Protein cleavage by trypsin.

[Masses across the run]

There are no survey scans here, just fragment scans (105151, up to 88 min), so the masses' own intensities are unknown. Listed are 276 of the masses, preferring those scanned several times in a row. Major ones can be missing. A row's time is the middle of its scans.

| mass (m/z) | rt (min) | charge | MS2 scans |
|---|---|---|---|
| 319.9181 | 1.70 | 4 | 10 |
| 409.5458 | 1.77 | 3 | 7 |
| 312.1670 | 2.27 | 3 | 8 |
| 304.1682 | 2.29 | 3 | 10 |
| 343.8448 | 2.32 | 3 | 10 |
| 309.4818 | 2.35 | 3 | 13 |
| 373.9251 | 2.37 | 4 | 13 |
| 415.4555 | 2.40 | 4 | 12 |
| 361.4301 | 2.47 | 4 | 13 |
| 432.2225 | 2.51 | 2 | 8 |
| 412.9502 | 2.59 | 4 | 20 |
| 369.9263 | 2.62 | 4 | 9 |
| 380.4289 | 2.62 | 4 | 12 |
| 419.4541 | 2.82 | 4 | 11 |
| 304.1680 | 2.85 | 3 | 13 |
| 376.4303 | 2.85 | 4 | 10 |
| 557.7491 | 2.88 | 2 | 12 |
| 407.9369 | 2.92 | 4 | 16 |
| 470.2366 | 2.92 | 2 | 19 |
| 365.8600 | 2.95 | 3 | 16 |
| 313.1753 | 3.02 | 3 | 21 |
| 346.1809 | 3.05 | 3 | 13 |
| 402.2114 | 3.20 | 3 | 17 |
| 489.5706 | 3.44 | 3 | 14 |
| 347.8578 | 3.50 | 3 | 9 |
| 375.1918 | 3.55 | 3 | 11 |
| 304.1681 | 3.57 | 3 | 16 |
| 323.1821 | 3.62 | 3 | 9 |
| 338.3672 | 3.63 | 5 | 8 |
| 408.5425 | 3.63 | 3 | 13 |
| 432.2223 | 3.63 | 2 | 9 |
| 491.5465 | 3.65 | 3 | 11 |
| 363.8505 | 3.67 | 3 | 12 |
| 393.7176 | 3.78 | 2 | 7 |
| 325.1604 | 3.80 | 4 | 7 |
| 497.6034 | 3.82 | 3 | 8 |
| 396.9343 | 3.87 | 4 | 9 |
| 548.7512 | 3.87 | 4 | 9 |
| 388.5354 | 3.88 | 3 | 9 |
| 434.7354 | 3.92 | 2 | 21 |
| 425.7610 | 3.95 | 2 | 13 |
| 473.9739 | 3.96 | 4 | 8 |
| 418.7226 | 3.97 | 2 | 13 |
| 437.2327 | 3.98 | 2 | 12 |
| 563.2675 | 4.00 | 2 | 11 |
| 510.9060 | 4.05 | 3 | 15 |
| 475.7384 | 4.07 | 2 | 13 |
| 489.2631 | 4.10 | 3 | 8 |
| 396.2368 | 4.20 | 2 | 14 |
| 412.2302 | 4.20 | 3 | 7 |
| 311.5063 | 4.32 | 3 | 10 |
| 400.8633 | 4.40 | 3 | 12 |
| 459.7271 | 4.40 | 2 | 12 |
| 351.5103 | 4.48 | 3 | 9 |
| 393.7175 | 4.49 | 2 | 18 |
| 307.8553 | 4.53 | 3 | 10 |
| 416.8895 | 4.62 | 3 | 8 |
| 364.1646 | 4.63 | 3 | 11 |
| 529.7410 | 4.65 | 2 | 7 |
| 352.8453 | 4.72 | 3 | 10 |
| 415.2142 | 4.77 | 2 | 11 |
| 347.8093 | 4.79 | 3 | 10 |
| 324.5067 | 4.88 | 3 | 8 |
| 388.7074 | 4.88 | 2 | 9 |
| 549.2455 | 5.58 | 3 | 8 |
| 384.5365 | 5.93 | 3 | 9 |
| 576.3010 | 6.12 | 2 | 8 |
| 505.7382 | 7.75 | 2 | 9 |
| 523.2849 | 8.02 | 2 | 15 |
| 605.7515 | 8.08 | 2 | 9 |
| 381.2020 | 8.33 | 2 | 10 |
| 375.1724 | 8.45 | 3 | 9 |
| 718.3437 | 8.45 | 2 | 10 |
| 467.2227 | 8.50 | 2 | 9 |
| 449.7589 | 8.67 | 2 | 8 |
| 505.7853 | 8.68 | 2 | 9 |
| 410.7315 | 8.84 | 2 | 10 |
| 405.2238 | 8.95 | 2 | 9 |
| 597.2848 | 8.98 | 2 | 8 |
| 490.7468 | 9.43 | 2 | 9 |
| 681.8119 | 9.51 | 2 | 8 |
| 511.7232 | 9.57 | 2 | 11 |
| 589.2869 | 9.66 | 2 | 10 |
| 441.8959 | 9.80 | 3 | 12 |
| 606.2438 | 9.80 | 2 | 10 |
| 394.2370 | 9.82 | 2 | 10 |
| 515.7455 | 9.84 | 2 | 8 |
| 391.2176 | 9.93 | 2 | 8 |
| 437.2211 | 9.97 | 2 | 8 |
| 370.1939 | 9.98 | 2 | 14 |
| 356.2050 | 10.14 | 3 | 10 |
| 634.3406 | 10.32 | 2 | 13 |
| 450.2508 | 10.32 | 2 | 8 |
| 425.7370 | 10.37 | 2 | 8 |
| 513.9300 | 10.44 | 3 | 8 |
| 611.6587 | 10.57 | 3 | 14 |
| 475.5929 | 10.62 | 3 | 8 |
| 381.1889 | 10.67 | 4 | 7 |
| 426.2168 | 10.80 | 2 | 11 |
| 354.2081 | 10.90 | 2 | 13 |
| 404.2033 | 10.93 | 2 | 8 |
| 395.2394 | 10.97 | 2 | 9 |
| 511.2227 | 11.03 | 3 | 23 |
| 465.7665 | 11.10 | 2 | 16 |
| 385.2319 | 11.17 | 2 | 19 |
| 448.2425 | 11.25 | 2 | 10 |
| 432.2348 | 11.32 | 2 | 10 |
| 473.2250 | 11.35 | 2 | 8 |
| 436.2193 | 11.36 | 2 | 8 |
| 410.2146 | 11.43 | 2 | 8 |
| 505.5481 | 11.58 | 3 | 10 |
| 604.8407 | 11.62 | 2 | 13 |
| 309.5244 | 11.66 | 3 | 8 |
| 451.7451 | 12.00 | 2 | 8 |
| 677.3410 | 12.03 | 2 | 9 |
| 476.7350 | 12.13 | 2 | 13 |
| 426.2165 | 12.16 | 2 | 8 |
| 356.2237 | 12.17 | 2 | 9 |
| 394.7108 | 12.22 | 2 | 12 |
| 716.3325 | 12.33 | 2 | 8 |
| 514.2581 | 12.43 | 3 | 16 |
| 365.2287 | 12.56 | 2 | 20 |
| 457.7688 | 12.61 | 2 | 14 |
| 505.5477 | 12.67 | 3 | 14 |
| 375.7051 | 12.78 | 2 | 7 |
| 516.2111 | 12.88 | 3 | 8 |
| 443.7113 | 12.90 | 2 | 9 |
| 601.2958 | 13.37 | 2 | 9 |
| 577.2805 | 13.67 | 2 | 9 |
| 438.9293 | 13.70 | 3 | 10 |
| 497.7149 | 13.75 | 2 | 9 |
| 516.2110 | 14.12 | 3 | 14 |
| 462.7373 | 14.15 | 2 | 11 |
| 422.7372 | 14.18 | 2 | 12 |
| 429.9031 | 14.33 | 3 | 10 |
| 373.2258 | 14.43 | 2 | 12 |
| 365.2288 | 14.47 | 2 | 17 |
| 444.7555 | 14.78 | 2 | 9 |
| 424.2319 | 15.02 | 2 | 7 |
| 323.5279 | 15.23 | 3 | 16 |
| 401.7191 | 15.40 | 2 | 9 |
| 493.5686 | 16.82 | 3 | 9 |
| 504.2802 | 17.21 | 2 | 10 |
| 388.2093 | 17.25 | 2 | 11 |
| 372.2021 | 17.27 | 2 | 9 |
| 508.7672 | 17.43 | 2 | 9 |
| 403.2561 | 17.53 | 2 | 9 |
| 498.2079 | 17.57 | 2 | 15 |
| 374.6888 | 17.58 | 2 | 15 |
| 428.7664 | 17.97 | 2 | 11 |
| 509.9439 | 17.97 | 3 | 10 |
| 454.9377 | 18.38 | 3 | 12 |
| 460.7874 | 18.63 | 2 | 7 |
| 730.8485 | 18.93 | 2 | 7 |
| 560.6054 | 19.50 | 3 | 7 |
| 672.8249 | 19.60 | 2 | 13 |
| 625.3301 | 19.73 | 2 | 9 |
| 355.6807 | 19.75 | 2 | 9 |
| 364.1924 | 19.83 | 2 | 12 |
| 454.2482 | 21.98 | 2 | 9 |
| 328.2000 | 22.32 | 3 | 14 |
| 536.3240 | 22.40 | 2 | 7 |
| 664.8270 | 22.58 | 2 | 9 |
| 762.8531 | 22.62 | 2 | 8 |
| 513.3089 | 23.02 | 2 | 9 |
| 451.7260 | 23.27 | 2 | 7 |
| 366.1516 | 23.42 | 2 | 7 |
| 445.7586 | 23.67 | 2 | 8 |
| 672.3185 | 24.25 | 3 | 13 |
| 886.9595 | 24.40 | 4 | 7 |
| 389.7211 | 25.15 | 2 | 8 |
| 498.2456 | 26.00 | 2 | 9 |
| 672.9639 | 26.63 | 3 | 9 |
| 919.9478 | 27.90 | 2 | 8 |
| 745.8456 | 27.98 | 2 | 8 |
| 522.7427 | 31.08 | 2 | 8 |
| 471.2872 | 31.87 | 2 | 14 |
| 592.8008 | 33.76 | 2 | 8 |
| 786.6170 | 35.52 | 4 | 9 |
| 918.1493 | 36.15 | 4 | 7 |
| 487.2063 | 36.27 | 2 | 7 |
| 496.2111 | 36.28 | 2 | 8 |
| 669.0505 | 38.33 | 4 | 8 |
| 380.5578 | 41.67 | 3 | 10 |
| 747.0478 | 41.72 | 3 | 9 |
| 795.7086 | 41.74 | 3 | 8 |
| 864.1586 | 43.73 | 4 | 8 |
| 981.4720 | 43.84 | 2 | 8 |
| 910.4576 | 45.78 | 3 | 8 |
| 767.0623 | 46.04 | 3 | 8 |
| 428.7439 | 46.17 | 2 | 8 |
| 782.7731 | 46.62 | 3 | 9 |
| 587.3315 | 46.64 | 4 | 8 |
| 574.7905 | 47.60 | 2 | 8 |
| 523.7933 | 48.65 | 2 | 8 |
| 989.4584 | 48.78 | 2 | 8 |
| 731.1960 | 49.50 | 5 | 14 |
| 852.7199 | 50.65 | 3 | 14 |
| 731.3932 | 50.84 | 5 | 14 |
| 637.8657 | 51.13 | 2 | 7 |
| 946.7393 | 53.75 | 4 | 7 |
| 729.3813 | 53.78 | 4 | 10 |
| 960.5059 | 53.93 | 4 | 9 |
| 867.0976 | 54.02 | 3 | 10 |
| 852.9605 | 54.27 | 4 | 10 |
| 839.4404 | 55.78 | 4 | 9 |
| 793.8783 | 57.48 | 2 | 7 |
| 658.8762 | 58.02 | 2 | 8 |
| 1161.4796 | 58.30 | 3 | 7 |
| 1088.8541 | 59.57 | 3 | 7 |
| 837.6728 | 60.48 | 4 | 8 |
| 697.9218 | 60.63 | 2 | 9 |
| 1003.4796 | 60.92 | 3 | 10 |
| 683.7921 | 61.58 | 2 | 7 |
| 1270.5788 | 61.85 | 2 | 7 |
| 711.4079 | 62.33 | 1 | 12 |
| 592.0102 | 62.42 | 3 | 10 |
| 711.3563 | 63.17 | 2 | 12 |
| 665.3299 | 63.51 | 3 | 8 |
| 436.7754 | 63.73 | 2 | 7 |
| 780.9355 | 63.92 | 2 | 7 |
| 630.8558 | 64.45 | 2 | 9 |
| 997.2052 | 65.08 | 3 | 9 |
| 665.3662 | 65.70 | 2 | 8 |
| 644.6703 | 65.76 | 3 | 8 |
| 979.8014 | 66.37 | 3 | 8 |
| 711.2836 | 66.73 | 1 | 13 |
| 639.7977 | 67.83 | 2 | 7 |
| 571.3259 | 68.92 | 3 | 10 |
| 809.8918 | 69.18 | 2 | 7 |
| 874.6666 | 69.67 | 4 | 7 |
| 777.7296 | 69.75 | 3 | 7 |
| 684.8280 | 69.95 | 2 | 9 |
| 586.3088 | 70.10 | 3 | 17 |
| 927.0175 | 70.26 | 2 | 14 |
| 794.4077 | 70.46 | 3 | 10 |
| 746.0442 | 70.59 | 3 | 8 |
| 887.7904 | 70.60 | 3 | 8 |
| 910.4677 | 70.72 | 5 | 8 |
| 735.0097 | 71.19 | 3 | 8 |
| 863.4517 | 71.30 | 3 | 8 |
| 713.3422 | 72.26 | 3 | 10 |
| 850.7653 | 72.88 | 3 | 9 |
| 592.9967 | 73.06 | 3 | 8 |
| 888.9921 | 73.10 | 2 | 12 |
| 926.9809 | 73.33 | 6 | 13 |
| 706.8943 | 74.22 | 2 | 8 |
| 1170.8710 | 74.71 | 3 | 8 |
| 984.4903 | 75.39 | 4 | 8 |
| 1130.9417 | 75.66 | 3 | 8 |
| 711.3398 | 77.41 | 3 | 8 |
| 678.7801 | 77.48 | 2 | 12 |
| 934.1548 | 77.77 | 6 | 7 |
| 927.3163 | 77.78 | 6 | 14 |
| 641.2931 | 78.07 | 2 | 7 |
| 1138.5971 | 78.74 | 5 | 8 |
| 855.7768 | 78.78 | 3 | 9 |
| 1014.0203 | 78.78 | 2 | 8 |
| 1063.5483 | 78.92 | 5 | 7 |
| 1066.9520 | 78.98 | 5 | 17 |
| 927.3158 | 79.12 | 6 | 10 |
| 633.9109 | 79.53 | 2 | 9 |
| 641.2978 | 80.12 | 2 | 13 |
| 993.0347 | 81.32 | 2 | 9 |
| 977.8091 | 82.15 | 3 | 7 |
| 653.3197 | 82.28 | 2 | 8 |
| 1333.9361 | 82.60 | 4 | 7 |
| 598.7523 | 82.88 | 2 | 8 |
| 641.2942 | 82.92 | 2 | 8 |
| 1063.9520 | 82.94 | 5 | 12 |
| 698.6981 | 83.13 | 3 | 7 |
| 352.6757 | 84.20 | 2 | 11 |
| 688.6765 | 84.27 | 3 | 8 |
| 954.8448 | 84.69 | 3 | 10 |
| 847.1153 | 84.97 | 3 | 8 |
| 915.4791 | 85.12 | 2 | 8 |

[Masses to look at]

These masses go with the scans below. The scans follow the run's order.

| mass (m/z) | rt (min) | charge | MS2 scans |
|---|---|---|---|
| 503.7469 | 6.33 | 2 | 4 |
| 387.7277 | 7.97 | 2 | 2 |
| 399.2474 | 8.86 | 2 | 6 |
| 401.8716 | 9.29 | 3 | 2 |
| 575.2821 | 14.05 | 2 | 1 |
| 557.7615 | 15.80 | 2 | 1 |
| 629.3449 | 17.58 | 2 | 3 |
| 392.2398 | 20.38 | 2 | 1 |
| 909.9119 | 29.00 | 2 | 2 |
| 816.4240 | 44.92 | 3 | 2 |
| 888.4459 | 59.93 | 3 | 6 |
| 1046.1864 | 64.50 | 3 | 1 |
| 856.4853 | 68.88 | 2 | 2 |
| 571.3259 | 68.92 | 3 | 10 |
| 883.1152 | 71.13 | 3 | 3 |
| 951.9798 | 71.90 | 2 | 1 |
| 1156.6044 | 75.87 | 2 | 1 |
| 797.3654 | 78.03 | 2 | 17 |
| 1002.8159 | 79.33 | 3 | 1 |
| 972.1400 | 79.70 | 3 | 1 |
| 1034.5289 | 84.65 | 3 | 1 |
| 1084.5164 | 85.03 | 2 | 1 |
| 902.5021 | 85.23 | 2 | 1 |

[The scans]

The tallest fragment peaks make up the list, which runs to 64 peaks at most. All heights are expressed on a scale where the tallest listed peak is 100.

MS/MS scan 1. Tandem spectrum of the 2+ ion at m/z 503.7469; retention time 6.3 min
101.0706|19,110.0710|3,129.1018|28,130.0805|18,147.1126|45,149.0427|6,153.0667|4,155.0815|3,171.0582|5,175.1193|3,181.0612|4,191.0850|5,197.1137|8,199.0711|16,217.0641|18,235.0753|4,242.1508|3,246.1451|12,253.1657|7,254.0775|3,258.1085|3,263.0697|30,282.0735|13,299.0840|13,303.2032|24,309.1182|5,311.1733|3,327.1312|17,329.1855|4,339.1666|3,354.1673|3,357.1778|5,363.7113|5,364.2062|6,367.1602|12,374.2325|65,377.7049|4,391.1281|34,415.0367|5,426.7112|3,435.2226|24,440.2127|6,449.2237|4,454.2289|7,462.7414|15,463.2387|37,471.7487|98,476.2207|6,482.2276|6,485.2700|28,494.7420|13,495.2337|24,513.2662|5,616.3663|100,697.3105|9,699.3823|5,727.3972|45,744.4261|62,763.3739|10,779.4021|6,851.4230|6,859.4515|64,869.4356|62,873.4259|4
Putative peptide: M[+15.9949]DQIEAGVK
Estimated probability: 99%
What each peak is: y6+ (616.3663) | precursor-CH4SO++ (471.7487) | y8+ (859.4515) | y7+ (744.4261) | y7-NH3+ (727.3972) | y1+ (147.1126) | b3+ (391.1281) | b2+ (263.0697) | y5-H2O+ (485.2700) | y1-H2O+ (129.1018) | y3+ (303.2032) | precursor-NH3++ (495.2337) | imm(Q) (101.0706) | b3-CH4SO+ (327.1312) | b2-CH4SO+ (199.0711) | precursor-H2O++ (494.7420) | b7-CH4SO+ (697.3105) | y7-NH3++ (364.2062) | b4-CH4SO+ (440.2127) | int(DQI) (357.1778) | y7-H2O++ (363.7113) | a2+ (235.0753) | int(EAG) (258.1085) | int(QI) (242.1508)

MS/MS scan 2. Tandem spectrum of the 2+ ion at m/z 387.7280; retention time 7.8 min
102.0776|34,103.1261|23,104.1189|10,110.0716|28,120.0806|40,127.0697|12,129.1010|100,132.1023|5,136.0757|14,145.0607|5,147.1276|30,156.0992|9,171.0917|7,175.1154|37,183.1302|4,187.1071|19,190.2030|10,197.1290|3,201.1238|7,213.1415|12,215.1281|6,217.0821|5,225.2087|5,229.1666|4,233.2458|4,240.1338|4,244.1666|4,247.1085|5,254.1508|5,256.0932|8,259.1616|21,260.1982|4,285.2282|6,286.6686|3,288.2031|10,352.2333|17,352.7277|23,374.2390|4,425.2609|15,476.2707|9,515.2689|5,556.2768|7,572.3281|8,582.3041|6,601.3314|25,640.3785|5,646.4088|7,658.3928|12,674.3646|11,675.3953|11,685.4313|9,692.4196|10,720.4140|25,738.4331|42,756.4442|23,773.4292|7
Putative peptide: VPGNFKL
Estimated probability: 65%
Also possible: anything else (35%)
What each peak is: imm(F) (120.0806) | b5+ (515.2689) | b3+ (254.1508) | y1+ (132.1023) | y2+ (260.1982) | b2+ (197.1290)

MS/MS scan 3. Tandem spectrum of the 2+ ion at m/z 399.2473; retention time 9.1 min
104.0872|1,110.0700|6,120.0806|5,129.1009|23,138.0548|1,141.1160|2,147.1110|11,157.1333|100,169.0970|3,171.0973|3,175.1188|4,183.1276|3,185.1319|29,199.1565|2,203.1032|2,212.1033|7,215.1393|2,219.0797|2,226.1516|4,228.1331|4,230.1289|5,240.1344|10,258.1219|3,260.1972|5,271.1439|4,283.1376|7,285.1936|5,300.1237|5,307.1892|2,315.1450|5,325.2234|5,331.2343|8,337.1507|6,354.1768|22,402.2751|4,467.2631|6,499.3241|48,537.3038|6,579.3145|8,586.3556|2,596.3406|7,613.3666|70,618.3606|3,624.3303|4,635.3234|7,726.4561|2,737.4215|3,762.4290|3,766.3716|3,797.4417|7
Putative peptide: AINPAAIK
Estimated probability: 99%
What each peak is: a2+ (157.1333) | y6+ (613.3666) | y5+ (499.3241) | b2+ (185.1319) | y1-H2O+ (129.1009) | int(NPAA) (354.1768) | y1+ (147.1110) | int(PAA) (240.1344) | y3+ (331.2343) | int(NP) (212.1033) | y6-NH3+ (596.3406) | b5+ (467.2631) | y2+ (260.1972) | y4+ (402.2751) | int(IN) (228.1331) | int(PA) (169.0970) | y6++ (307.1892) | y7+ (726.4561)

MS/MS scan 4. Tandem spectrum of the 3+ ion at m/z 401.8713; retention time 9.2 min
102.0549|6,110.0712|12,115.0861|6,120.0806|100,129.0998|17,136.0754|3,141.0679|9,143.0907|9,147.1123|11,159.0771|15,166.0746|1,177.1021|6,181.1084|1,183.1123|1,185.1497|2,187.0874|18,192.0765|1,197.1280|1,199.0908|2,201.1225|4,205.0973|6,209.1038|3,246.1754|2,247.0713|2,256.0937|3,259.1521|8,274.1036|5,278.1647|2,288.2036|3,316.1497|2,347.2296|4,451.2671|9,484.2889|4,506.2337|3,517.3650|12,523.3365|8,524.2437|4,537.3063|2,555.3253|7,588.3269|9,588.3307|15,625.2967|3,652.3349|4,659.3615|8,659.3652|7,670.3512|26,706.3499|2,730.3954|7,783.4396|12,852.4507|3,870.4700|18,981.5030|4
Putative peptide: FGESLDAHTVK
Estimated probability: 99%
What each peak is: imm(F) (120.0806) | y6+ (670.3512) | y8+ (870.4700) | b2-H2O+ (187.0874) | y7+ (783.4396) | imm(H) (110.0712) | y1+ (147.1123) | y5+ (555.3253) | imm(E) (102.0549) | b2+ (205.0973) | a2+ (177.1021) | int(GES) (274.1036) | int(SL) (201.1225) | y9-H2O+ (981.5030) | y3+ (347.2296) | y4+ (484.2889) | y6-H2O+ (652.3349) | int(AH) (209.1038) | int(GES-H2O) (256.0937) | y8-H2O+ (852.4507) | int(SLD) (316.1497) | y5++ (278.1647) | int(SL-H2O) (183.1123) | int(AH-CO) (181.1084)

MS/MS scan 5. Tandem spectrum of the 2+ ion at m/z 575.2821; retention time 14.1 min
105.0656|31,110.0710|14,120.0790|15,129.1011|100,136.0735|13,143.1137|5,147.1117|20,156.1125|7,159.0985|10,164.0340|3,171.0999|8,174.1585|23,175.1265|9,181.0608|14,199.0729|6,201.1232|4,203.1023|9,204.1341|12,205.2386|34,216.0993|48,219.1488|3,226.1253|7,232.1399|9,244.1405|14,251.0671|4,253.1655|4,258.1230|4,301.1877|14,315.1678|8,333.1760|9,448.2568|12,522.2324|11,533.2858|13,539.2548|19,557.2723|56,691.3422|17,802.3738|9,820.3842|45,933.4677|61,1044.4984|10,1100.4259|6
Putative peptide: SQIENEFGPK picked at isotope +1
Estimated probability: 98%
What each peak is: y1-H2O+ (129.1011) | y8+ (933.4677) | b2+ (216.0993) | y7+ (820.3842) | y1+ (147.1117) | y6+ (691.3422) | imm(F) (120.0790) | y3+ (301.1877) | y4+ (448.2568) | y9-NH3+ (1044.4984) | y7-H2O+ (802.3738) | b2-NH3+ (199.0729)

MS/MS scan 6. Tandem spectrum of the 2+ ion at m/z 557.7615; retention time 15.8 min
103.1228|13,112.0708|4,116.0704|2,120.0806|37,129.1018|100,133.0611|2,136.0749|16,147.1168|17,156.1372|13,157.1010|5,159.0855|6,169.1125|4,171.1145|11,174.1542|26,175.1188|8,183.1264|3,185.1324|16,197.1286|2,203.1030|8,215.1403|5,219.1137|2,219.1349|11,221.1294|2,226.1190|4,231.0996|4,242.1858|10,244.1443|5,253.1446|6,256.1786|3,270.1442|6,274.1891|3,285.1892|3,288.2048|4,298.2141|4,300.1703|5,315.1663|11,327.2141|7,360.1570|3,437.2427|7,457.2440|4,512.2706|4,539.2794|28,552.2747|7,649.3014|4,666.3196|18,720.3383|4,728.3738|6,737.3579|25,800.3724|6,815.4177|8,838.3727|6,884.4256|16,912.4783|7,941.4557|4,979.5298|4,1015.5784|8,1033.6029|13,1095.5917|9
Putative peptide: ETFANDYVR
Estimated probability: 99%
What each peak is: imm(F) (120.0806) | y6+ (737.3579) | y5+ (666.3196) | imm(Y) (136.0749) | y7+ (884.4256) | y1+ (175.1188) | a2+ (203.1030) | y3+ (437.2427) | y4+ (552.2747) | y6-NH3+ (720.3383) | b2+ (231.0996) | y5-NH3+ (649.3014) | y2-H2O+ (256.1786) | b3-H2O+ (360.1570) | y2+ (274.1891)

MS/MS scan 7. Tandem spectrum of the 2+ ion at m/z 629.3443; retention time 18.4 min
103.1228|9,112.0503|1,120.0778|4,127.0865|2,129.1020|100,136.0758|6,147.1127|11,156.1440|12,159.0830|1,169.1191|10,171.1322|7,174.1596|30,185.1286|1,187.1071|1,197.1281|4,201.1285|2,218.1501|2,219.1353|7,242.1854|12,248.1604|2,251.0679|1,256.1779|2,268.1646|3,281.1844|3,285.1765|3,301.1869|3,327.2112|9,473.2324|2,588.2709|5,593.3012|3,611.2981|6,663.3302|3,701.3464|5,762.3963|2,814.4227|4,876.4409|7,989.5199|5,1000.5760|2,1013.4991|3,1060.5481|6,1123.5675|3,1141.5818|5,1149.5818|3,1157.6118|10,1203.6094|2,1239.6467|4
Putative peptide: unknown

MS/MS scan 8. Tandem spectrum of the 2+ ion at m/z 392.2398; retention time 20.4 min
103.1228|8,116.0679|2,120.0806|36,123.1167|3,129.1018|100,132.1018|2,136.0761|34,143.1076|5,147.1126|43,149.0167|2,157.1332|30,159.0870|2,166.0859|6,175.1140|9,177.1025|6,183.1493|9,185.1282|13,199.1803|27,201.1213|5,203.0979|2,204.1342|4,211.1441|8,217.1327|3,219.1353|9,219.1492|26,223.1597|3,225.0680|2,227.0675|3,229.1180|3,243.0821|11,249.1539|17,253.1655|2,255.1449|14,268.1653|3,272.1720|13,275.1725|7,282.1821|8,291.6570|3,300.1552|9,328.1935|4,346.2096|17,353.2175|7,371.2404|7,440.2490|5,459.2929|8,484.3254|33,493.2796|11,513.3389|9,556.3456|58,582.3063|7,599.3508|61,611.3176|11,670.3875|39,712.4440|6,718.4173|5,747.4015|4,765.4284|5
Putative peptide: LADLVPR
Estimated probability: 99%
What each peak is: y5+ (599.3508) | y6+ (670.3875) | y4+ (484.3254) | a2+ (157.1332) | y2-NH3+ (255.1449) | b2+ (185.1282) | y2+ (272.1720) | b3+ (300.1552) | y3+ (371.2404)

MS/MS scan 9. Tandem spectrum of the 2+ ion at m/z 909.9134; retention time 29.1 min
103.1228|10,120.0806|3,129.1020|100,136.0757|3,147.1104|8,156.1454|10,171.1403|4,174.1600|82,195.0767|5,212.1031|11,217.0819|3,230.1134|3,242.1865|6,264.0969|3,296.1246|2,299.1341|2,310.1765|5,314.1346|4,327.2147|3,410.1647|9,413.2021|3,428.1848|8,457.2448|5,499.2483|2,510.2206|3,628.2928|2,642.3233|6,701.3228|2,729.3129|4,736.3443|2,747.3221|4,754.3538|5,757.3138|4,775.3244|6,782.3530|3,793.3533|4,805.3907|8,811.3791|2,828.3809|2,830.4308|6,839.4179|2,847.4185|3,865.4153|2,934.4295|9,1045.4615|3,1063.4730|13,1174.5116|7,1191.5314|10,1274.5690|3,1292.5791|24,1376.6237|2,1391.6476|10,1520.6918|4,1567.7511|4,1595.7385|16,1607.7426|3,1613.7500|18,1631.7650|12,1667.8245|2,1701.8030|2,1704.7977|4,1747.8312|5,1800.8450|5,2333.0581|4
Putative peptide: NPSEVTQEEYNAFYK
Estimated probability: 99%
What each peak is: y1-H2O+ (129.1020) | y10+ (1292.5791) | y8+ (1063.4730) | b2+ (212.1031) | y11+ (1391.6476) | y9+ (1191.5314) | b4-H2O+ (410.1647) | y7+ (934.4295) | y6+ (805.3907) | y1+ (147.1104) | y9-NH3+ (1174.5116) | y5+ (642.3233) | y2+ (310.1765) | y3+ (457.2448) | b2-NH3+ (195.0767) | y12+ (1520.6918) | int(PSE) (314.1346) | y10-H2O+ (1274.5690) | b5-NH3+ (510.2206) | imm(Y) (136.0757) | y8-H2O+ (1045.4615) | imm(F) (120.0806) | int(PSEV) (413.2021) | int(PSE-H2O) (296.1246) | b3+ (299.1341) | b6+ (628.2928)

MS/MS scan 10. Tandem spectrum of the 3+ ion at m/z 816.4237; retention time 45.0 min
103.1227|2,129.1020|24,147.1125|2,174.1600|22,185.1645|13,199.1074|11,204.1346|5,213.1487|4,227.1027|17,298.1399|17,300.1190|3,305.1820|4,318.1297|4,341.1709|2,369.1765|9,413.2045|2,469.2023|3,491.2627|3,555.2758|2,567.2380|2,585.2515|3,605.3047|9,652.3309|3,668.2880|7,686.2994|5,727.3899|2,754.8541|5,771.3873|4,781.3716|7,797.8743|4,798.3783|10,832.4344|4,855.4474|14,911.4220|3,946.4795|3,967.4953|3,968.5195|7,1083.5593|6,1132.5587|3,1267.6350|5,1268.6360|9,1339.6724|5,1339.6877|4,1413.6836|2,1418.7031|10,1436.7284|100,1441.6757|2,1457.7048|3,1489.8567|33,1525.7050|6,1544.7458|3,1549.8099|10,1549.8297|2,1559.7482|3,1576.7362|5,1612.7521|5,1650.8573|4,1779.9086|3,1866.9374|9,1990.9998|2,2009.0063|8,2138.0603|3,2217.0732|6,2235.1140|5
Putative peptide: VLPEAASETLPAGQDIHINWTGK
Estimated probability: 99%
What each peak is: y13+ (1436.7284) | y1-H2O+ (129.1020) | int(PE) (227.1027) | int(PEA) (298.1399) | y7+ (855.4474) | a2+ (185.1645) | int(PE-CO) (199.1074) | y14+ (1549.8099) | y13-H2O+ (1418.7031) | y11+ (1268.6360) | int(PEAA) (369.1765) | y5+ (605.3047) | y17+ (1866.9374) | y19+ (2009.0063) | y21-H2O+ (2217.0732) | y9+ (1083.5593) | y21+ (2235.1140) | y12+ (1339.6724) | y2+ (204.1346) | y3+ (305.1820) | y15+ (1650.8573) | int(SET) (318.1297) | int(PEAASE) (585.2515) | int(PAGQD) (469.2023) | y20+ (2138.0603) | int(SET-H2O) (300.1190) | y16+ (1779.9086) | y4+ (491.2627) | y1+ (147.1125) | y19-H2O+ (1990.9998)

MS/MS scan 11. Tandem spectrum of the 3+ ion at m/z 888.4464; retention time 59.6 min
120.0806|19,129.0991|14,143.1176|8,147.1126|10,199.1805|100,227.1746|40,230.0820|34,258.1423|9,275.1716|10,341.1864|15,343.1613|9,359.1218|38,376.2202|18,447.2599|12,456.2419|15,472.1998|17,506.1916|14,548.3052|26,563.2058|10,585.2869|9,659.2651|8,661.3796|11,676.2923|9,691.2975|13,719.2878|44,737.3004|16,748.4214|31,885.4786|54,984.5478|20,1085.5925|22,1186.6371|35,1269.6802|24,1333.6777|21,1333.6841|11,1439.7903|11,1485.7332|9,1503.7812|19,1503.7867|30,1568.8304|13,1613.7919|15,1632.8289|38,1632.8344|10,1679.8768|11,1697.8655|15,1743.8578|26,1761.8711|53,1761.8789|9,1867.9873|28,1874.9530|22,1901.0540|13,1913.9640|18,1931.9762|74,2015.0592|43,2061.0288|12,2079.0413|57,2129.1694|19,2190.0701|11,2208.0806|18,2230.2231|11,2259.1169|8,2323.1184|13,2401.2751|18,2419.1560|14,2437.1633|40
Putative peptide: IINDEFGIEEGLM[+15.9949]TTVHSITATQK
Estimated probability: 99%
What each peak is: a2+ (199.1805) | y18+ (1931.9762) | y19+ (2079.0413) | y8+ (885.4786) | y16+ (1761.8711) | b2+ (227.1746) | y22+ (2437.1633) | int(NDE) (359.1218) | y15+ (1632.8289) | y11+ (1186.6371) | y7+ (748.4214) | y18-CH4SO+ (1867.9873) | y5+ (548.3052) | y16-H2O+ (1743.8578) | y12-CH4SO+ (1269.6802) | y10+ (1085.5925) | y17+ (1874.9530) | y12+ (1333.6777) | y9+ (984.5478) | y14+ (1503.7812) | imm(F) (120.0806) | y20+ (2208.0806) | y18-H2O+ (1913.9640) | y3+ (376.2202) | y16-CH4SO+ (1697.8655) | b4+ (456.2419) | y22-H2O+ (2419.1560) | int(NDEF) (506.1916) | y15-CH4SO+ (1568.8304) | y21+ (2323.1184) | y19-H2O+ (2061.0288) | y4+ (447.2599) | y20-H2O+ (2190.0701) | y6+ (661.3796) | y14-CH4SO+ (1439.7903) | y1+ (147.1126) | y2+ (275.1716) | int(IND) (343.1613) | b5+ (585.2869) | y2-NH3+ (258.1423) | y21-CH4SO+ (2259.1169)

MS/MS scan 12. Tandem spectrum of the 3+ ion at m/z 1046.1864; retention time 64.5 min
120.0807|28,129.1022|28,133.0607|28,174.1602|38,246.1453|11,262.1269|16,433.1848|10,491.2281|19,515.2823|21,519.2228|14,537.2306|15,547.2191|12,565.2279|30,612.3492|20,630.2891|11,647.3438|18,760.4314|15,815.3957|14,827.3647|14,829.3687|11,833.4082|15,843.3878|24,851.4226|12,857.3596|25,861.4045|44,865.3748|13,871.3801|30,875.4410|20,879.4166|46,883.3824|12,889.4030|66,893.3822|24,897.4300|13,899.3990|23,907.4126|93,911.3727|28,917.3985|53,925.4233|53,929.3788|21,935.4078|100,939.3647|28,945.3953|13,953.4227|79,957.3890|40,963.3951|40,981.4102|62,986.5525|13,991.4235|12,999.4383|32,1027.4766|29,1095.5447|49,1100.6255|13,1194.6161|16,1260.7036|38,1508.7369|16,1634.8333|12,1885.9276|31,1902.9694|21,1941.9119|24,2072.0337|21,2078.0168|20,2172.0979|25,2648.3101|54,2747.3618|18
Putative peptide: GPSFVGDLTLAHEGFVGGAEVGYDISAGAVSR picked at isotope +1
Estimated probability: 90%
What each peak is: y27+ (2648.3101) | y11+ (1095.5447) | imm(F) (120.0807) | b20+ (1941.9119) | y21+ (2078.0168) | y9+ (875.4410) | y7+ (647.3438) | y28+ (2747.3618) | y16+ (1508.7369) | y12+ (1194.6161) | y8+ (760.4314) | y19-H2O++ (897.4300)

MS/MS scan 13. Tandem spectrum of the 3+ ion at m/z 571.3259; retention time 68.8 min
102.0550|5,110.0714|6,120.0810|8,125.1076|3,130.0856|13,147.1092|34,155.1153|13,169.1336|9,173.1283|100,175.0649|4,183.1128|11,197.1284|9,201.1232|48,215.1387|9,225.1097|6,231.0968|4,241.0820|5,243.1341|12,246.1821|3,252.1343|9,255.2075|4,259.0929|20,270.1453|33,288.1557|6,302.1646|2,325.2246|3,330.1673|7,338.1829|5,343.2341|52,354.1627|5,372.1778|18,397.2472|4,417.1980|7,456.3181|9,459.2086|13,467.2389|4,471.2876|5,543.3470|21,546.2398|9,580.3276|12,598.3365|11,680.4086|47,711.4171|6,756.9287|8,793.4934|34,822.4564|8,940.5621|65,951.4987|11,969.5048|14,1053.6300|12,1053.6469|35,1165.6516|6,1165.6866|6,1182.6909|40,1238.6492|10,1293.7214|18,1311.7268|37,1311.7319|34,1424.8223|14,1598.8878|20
Putative peptide: ISSIEEIFLHSLPVK
Estimated probability: 99%
What each peak is: a2+ (173.1283) | y8+ (940.5621) | y3+ (343.2341) | b2+ (201.1232) | y6+ (680.4086) | y10+ (1182.6909) | y9+ (1053.6469) | y11+ (1311.7319) | y7+ (793.4934) | b3-H2O+ (270.1453) | y5+ (543.3470) | int(EE) (259.0929) | y14+ (1598.8878) | y11-H2O+ (1293.7214) | int(IEE) (372.1778) | y12+ (1424.8223) | y1-NH3+ (130.0856) | int(SIEE) (459.2086) | int(IE) (243.1341) | b2-H2O+ (183.1128) | b11-H2O+ (1238.6492) | int(PV) (197.1284) | int(PV-CO) (169.1336) | int(IE-CO) (215.1387) | y4+ (456.3181) | imm(F) (120.0810) | int(SSIE) (417.1980) | int(SIE) (330.1673) | y10-NH3+ (1165.6516) | b3+ (288.1557) | imm(H) (110.0714) | int(EE-H2O) (241.0820) | imm(E) (102.0550) | int(LHS) (338.1829) | y7++ (397.2472) | int(EE-CO) (231.0968) | y2+ (246.1821) | y3-H2O+ (325.2246)

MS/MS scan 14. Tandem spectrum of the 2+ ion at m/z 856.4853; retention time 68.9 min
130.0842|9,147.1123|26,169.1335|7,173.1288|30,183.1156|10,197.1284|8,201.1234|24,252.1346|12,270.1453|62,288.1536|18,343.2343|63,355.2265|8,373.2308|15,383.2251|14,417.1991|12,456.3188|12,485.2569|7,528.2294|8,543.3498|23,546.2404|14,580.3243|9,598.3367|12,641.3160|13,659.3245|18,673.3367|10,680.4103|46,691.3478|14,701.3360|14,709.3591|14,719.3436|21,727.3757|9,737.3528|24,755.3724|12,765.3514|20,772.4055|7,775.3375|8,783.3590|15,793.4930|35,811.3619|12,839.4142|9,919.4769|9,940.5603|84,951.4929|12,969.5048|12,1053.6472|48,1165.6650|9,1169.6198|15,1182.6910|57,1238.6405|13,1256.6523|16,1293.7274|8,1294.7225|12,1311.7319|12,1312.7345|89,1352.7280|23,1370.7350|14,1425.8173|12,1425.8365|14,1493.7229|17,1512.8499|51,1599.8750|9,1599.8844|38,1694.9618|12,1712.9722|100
The same neutral mass as scan 13, in a different charge state and at about the same time. The peaks in common include that scan's y4+, y5+, y6+, y7+, y8+, y9+, y10+ and y11+.
Putative peptide: ISSIEEIFLHSLPVK
Estimated probability: 99%
What each peak is: y8+ (940.5603) | y3+ (343.2343) | b3-H2O+ (270.1453) | y10+ (1182.6910) | y9+ (1053.6472) | y6+ (680.4103) | y7+ (793.4930) | a2+ (173.1288) | y1+ (147.1123) | b2+ (201.1234) | y5+ (543.3498) | b3+ (288.1536) | b6+ (659.3245) | b11+ (1256.6523) | b10+ (1169.6198) | b4-H2O+ (383.2251) | b11-H2O+ (1238.6405) | b6-H2O+ (641.3160) | y11+ (1311.7319) | int(SSIE) (417.1991) | y4+ (456.3188) | y11-H2O+ M+1 (1294.7225) | b2-H2O+ (183.1156) | y10-NH3+ (1165.6650) | b8+ (919.4769) | y1-NH3+ (130.0842) | int(PV) (197.1284) | y11-H2O+ (1293.7274) | int(IEEI) (485.2569) | int(PV-CO) (169.1335) | b7+ (772.4055)

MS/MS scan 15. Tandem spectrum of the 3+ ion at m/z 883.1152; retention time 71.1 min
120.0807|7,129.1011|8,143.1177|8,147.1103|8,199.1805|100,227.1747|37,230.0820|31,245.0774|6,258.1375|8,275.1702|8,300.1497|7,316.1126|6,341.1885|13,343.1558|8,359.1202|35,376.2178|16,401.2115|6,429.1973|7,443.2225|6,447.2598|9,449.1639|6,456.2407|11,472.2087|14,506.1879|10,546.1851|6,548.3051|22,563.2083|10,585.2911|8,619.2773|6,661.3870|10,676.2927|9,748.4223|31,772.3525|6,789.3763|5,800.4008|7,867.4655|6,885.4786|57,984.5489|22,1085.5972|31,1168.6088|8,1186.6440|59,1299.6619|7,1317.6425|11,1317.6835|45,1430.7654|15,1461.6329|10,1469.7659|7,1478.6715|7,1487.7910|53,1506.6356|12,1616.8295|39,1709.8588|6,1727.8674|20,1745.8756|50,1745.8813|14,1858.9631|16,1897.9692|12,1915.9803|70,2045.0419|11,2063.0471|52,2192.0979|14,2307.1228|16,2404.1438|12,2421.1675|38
Relative to scan 11, this peptide measures about 15.99 Da lighter. The peaks in common include that scan's y4+, y5+, y6+, y7+, y8+, y9+, y10+ and y11+. Moved by the same mass: that scan's y12+ to 1317.6835, y14+ to 1487.7910, y15+ to 1616.8295, y16+ to 1745.8756, y17+ to 1858.9631.
Putative peptide: IINDEFGIEEGLMTTVHSITATQK
Estimated probability: 99%
What each peak is: a2+ (199.1805) | y18+ (1915.9803) | y11+ (1186.6440) | y8+ (885.4786) | y14+ (1487.7910) | y19+ (2063.0471) | y16+ (1745.8756) | y12+ (1317.6835) | y15+ (1616.8295) | y22+ (2421.1675) | b2+ (227.1747) | int(NDE) (359.1202) | y10+ (1085.5972) | y7+ (748.4223) | y9+ (984.5489) | y5+ (548.3051) | y16-H2O+ (1727.8674) | y3+ (376.2178) | y21+ (2307.1228) | y17+ (1858.9631) | y13+ (1430.7654) | y20+ (2192.0979) | y22-NH3+ (2404.1438) | y18-H2O+ (1897.9692) | y19-H2O+ (2045.0419) | b4+ (456.2407) | y6+ (661.3870) | int(NDEF) (506.1879) | y4+ (447.2598) | y1+ (147.1103) | b5+ (585.2911) | y2+ (275.1702) | y1-H2O+ (129.1011) | int(GIEE) (429.1973) | y12-H2O+ (1299.6619) | imm(F) (120.0807) | y15-NH3++ (800.4008) | y14-H2O+ (1469.7659) | int(DE) (245.0774) | y8-H2O+ (867.4655) | int(DEFG) (449.1639) | b7-NH3+ (772.3525) | int(EEG) (316.1126) | b7+ (789.3763)

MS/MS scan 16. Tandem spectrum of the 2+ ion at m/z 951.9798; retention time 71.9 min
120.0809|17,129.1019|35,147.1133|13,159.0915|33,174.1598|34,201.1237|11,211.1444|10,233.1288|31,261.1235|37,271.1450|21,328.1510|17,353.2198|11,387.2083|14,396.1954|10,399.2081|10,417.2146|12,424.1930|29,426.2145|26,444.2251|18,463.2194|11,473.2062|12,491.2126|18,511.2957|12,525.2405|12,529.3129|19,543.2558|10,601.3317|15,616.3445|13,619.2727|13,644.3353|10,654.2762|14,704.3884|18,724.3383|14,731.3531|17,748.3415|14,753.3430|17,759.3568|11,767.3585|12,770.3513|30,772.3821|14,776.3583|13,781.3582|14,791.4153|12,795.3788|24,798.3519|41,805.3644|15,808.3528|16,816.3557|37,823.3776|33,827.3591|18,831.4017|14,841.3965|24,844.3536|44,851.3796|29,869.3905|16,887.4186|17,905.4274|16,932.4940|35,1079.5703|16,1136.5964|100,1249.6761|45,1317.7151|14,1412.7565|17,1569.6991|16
Putative peptide: [+42.0106]-STPYYLGFDLSTQQLK
Estimated probability: 99%
What each peak is: y10+ (1136.5964) | y11+ (1249.6761) | y1-H2O+ (129.1019) | y8+ (932.4940) | b4+ (491.2126) | y6+ (704.3884) | y12+ (1412.7565) | imm(F) (120.0809) | b3+ (328.1510) | y9+ (1079.5703) | b5+ (654.2762) | y11-H2O++ (616.3445) | y1+ (147.1133) | b4-H2O+ (473.2062) | b6+ (767.3585) | a4+ (463.2194)

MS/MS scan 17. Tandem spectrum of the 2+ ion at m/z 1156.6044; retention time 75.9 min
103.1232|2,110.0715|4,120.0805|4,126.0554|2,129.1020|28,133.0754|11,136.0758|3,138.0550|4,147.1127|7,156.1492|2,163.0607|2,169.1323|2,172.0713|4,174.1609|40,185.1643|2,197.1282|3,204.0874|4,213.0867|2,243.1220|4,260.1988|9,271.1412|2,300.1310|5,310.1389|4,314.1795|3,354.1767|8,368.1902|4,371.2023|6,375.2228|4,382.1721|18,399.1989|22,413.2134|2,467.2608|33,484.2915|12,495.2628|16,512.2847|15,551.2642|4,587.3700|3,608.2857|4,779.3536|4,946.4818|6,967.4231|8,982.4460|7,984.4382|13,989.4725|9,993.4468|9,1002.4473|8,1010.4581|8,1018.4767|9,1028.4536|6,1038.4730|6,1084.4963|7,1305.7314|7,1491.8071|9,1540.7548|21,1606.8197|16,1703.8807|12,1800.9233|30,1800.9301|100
Putative peptide: GAGNVIPPN[+0.9840]ADLVFETELVDIK
Estimated probability: 98%
What each peak is: y16+ (1800.9233) | y1-H2O+ (129.1020) | b5+ (399.1989) | b5-NH3+ (382.1721) | b6-NH3+ (495.2628) | y14+ (1606.8197) | b6+ (512.2847) | y15+ (1703.8807) | a6+ (484.2915) | y13+ (1491.8071) | y2+ (260.1988) | b11-H2O+ (989.4725) | y1+ (147.1127) | y11+ (1305.7314) | a5+ (371.2023) | b4+ (300.1310) | int(PPN[+0.9840]) (310.1389) | imm(F) (120.0805) | y3+ (375.2228) | y5+ (587.3700) | int(GNV) (271.1412)

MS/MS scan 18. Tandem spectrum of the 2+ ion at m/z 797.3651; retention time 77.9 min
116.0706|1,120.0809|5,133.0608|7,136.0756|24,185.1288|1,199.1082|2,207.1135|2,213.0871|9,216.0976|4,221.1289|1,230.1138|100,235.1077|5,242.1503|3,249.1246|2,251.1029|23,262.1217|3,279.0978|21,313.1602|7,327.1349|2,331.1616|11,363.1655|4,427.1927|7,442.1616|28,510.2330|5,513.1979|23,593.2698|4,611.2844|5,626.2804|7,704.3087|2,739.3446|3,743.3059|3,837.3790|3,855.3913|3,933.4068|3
Putative peptide: DYYALQTFFNTPN
Estimated probability: 99%
What each peak is: y2+ (230.1138) | b3+ (442.1616) | imm(Y) (136.0756) | a2+ (251.1029) | b4+ (513.1979) | b2+ (279.0978) | y3+ (331.1616) | y2-NH3+ (213.0871) | y1+ (133.0608) | y4-H2O+ (427.1927) | b5+ (626.2804) | imm(F) (120.0809) | int(YA) (235.1077) | int(TFFN) (510.2330) | int(FNT) (363.1655) | int(NT) (216.0976) | b7-H2O+ (837.3790) | b7+ (855.3913) | y6+ (739.3446) | int(LQ) (242.1503) | int(YY) (327.1349) | int(YA-CO) (207.1135) | int(TF) (249.1246) | int(TP) (199.1082) | int(AL) (185.1288) | int(TF-CO) (221.1289)

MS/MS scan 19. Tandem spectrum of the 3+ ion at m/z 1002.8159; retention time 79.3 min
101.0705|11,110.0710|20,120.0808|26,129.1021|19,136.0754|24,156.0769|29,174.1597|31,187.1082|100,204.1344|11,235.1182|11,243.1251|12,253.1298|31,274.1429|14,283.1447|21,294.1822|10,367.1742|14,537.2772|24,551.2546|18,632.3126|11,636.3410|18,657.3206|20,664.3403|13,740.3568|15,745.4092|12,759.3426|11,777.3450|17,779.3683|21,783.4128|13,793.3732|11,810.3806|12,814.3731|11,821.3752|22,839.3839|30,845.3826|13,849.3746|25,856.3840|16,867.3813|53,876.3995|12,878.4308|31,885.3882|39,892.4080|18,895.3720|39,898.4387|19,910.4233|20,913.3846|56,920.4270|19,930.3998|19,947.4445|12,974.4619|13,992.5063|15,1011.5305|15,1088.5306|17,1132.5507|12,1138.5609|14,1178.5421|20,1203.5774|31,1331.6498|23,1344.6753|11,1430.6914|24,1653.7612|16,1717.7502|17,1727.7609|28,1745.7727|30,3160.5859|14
Putative peptide: FYTSYDLIENQTVVQDDDILEDLAGK picked at isotope +2
Estimated probability: 85%
Also possible: anything else (15%)
What each peak is: y2-NH3+ (187.1082) | y11+ (1203.5774) | imm(F) (120.0808) | imm(Y) (136.0754) | y13+ (1430.6914) | y12+ (1331.6498) | a2+ (283.1447) | y12-H2O++ (657.3206) | y1-H2O+ (129.1021) | y10+ (1088.5306) | y7+ (745.4092) | y6+ (632.3126) | y2+ (204.1344) | imm(Q) (101.0705)

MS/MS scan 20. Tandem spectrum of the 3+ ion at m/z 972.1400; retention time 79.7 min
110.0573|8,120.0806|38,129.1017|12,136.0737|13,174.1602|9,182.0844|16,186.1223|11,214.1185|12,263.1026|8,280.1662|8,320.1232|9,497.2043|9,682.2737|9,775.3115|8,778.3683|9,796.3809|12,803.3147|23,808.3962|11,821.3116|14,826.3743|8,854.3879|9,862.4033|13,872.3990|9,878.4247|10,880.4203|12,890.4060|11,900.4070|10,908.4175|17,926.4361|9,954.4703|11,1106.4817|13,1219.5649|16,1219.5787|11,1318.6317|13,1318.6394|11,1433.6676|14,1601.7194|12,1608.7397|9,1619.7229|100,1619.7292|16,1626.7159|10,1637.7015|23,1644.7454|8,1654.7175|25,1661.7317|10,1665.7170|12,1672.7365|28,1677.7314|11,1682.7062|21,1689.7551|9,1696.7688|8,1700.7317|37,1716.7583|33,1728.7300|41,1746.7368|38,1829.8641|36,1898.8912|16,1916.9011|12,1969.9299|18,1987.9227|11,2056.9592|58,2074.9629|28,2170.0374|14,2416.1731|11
Putative peptide: GWHM[+15.9949]VDNHILVDGEPISASILDFGLY
Estimated probability: 90%
What each peak is: b19-H2O+ (2056.9592) | imm(F) (120.0806) | b16+ (1829.8641) | b15+ (1716.7583) | b19+ (2074.9629) | b18-H2O+ (1969.9299) | b10+ (1219.5649) | b14+ (1619.7292) | b17-H2O+ (1898.8912) | y1+ (182.0844) | b12+ (1433.6676) | b20-H2O+ (2170.0374) | imm(Y) (136.0737) | b9+ (1106.4817) | b14-H2O+ (1601.7194) | b17+ (1916.9011) | b22+ (2416.1731) | b11+ (1318.6394) | b18+ (1987.9227) | int(DFG) (320.1232) | b8++ (497.2043)

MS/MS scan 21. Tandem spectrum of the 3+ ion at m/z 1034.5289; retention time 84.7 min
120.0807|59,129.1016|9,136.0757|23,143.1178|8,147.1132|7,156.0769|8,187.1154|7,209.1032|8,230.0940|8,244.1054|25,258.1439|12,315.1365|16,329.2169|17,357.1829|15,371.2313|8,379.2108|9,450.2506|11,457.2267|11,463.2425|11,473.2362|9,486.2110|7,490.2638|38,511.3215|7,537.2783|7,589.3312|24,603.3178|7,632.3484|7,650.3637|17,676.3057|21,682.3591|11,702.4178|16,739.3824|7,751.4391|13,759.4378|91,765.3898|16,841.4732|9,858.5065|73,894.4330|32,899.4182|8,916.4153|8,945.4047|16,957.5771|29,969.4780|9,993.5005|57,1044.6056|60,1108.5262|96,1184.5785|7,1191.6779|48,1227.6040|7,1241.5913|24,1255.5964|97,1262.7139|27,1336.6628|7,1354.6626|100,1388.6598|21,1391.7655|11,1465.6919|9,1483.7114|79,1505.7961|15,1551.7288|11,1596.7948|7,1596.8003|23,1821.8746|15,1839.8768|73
Putative peptide: HAGIASIDEVDFVELNEAFSVVGLVNTQK
Estimated probability: 99%
What each peak is: b13+ (1354.6626) | b12+ (1255.5964) | b11+ (1108.5262) | y7+ (759.4378) | b14+ (1483.7114) | y8+ (858.5065) | b17+ (1839.8768) | y10+ (1044.6056) | imm(F) (120.0807) | b10+ (993.5005) | y11+ (1191.6779) | y4+ (490.2638) | b9+ (894.4330) | y9+ (957.5771) | y12+ (1262.7139) | y5+ (589.3312) | b7+ (650.3637) | y6+ (702.4178) | b8+ (765.3898) | y14+ (1505.7961) | b17-H2O+ (1821.8746) | y2-NH3+ (258.1439) | y13+ (1391.7655) | b5+ (450.2506) | y1-H2O+ (129.1016) | b14-H2O+ (1465.6919) | b4+ (379.2108) | y4-NH3+ (473.2362) | y8-NH3+ (841.4732) | b2+ (209.1032) | b7-H2O+ (632.3484) | y1+ (147.1132) | a12+ (1227.6040) | b13-H2O+ (1336.6628) | b6+ (537.2783) | b15+ (1596.7948)

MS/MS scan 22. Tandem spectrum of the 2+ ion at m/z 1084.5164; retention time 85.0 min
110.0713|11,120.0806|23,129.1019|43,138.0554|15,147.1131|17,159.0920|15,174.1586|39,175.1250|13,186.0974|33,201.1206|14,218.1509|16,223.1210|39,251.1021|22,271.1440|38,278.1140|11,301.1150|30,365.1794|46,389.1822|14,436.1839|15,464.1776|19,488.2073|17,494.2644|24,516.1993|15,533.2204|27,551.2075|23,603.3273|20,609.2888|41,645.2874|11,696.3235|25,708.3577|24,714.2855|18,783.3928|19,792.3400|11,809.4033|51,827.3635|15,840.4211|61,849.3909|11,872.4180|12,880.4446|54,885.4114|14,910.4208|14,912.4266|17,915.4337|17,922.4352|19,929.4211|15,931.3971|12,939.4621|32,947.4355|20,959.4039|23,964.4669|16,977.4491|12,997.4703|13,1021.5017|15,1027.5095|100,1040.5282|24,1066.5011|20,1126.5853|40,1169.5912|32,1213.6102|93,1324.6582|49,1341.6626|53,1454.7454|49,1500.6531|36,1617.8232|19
Putative peptide: SYNADYLQSVFATVDEFAK
Estimated probability: 99%
What each peak is: y9+ (1027.5095) | y11+ (1213.6102) | y8+ (880.4446) | y12+ (1341.6626) | y7+ (809.4033) | y12-NH3+ (1324.6582) | y13+ (1454.7454) | y1-H2O+ (129.1019) | y5+ (609.2888) | y10+ (1126.5853) | int(NAD) (301.1150) | y4+ (494.2644) | y6+ (708.3577) | imm(F) (120.0806) | b5+ (551.2075) | b2+ (251.1021) | int(YNAD) (464.1776) | y14+ (1617.8232) | b6+ (714.2855) | y1+ (147.1131) | y2+ (218.1509) | b4+ (436.1839) | b7+ (827.3635) | y2-NH3+ (201.1206) | int(YN) (278.1140)

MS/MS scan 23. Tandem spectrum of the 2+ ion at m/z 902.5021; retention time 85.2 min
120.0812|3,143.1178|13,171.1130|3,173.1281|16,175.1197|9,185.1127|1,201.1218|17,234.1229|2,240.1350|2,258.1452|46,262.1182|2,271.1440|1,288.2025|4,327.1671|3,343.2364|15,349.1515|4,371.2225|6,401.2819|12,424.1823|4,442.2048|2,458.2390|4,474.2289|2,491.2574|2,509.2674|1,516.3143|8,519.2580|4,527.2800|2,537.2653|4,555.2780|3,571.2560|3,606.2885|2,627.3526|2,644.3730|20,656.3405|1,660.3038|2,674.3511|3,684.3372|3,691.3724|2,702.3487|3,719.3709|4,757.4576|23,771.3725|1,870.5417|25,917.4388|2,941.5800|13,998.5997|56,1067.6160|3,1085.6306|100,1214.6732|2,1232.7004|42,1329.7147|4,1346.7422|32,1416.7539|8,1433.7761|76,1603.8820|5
Putative peptide: SLGISNFSGALIQDLLR
Estimated probability: 99%
What each peak is: y10+ (1085.6306) | y13+ (1433.7761) | y9+ (998.5997) | b3+ (258.1452) | y11+ (1232.7004) | y12+ (1346.7422) | y7+ (870.5417) | y6+ (757.4576) | y5+ (644.3730) | b2+ (201.1218) | a2+ (173.1281) | int(LG-CO) (143.1178) | y8+ (941.5800) | y1+ (175.1197) | y13-NH3+ (1416.7539) | y4+ (516.3143) | y15+ (1603.8820) | b7+ (719.3709) | int(SNF) (349.1515) | y12-NH3+ (1329.7147) | y2+ (288.2025) | b7-NH3+ (702.3487) | b6-NH3+ (555.2780) | int(LG) (171.1130) | imm(F) (120.0812) | y10-H2O+ (1067.6160) | b3-H2O+ (240.1350) | y5-NH3+ (627.3526) | int(NF-CO) (234.1229) | b10-NH3+ (917.4388) | int(NF) (262.1182)

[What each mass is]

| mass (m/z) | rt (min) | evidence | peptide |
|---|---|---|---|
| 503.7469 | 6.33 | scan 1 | M[+15.9949]DQIEAGVK |
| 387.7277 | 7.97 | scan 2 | VPGNFKL (uncertain) |
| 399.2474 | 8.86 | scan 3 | AINPAAIK |
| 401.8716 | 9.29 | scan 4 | FGESLDAHTVK |
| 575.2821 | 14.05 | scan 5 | SQIENEFGPK picked at isotope +1 |
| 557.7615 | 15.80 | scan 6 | ETFANDYVR |
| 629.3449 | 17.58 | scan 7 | unknown |
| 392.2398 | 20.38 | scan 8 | LADLVPR |
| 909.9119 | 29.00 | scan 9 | NPSEVTQEEYNAFYK |
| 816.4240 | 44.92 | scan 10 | VLPEAASETLPAGQDIHINWTGK |
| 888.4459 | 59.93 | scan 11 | IINDEFGIEEGLM[+15.9949]TTVHSITATQK |
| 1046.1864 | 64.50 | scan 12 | GPSFVGDLTLAHEGFVGGAEVGYDISAGAVSR picked at isotope +1 |
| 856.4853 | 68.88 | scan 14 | ISSIEEIFLHSLPVK |
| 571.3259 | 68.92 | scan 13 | ISSIEEIFLHSLPVK |
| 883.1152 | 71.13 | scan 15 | IINDEFGIEEGLMTTVHSITATQK |
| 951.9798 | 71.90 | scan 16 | [+42.0106]-STPYYLGFDLSTQQLK |
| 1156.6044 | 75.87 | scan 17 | GAGNVIPPN[+0.9840]ADLVFETELVDIK |
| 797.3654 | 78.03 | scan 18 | DYYALQTFFNTPN |
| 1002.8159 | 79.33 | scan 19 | FYTSYDLIENQTVVQDDDILEDLAGK picked at isotope +2 |
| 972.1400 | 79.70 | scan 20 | GWHM[+15.9949]VDNHILVDGEPISASILDFGLY |
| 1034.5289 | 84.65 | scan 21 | HAGIASIDEVDFVELNEAFSVVGLVNTQK |
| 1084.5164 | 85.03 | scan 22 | SYNADYLQSVFATVDEFAK |
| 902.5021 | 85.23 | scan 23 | SLGISNFSGALIQDLLR |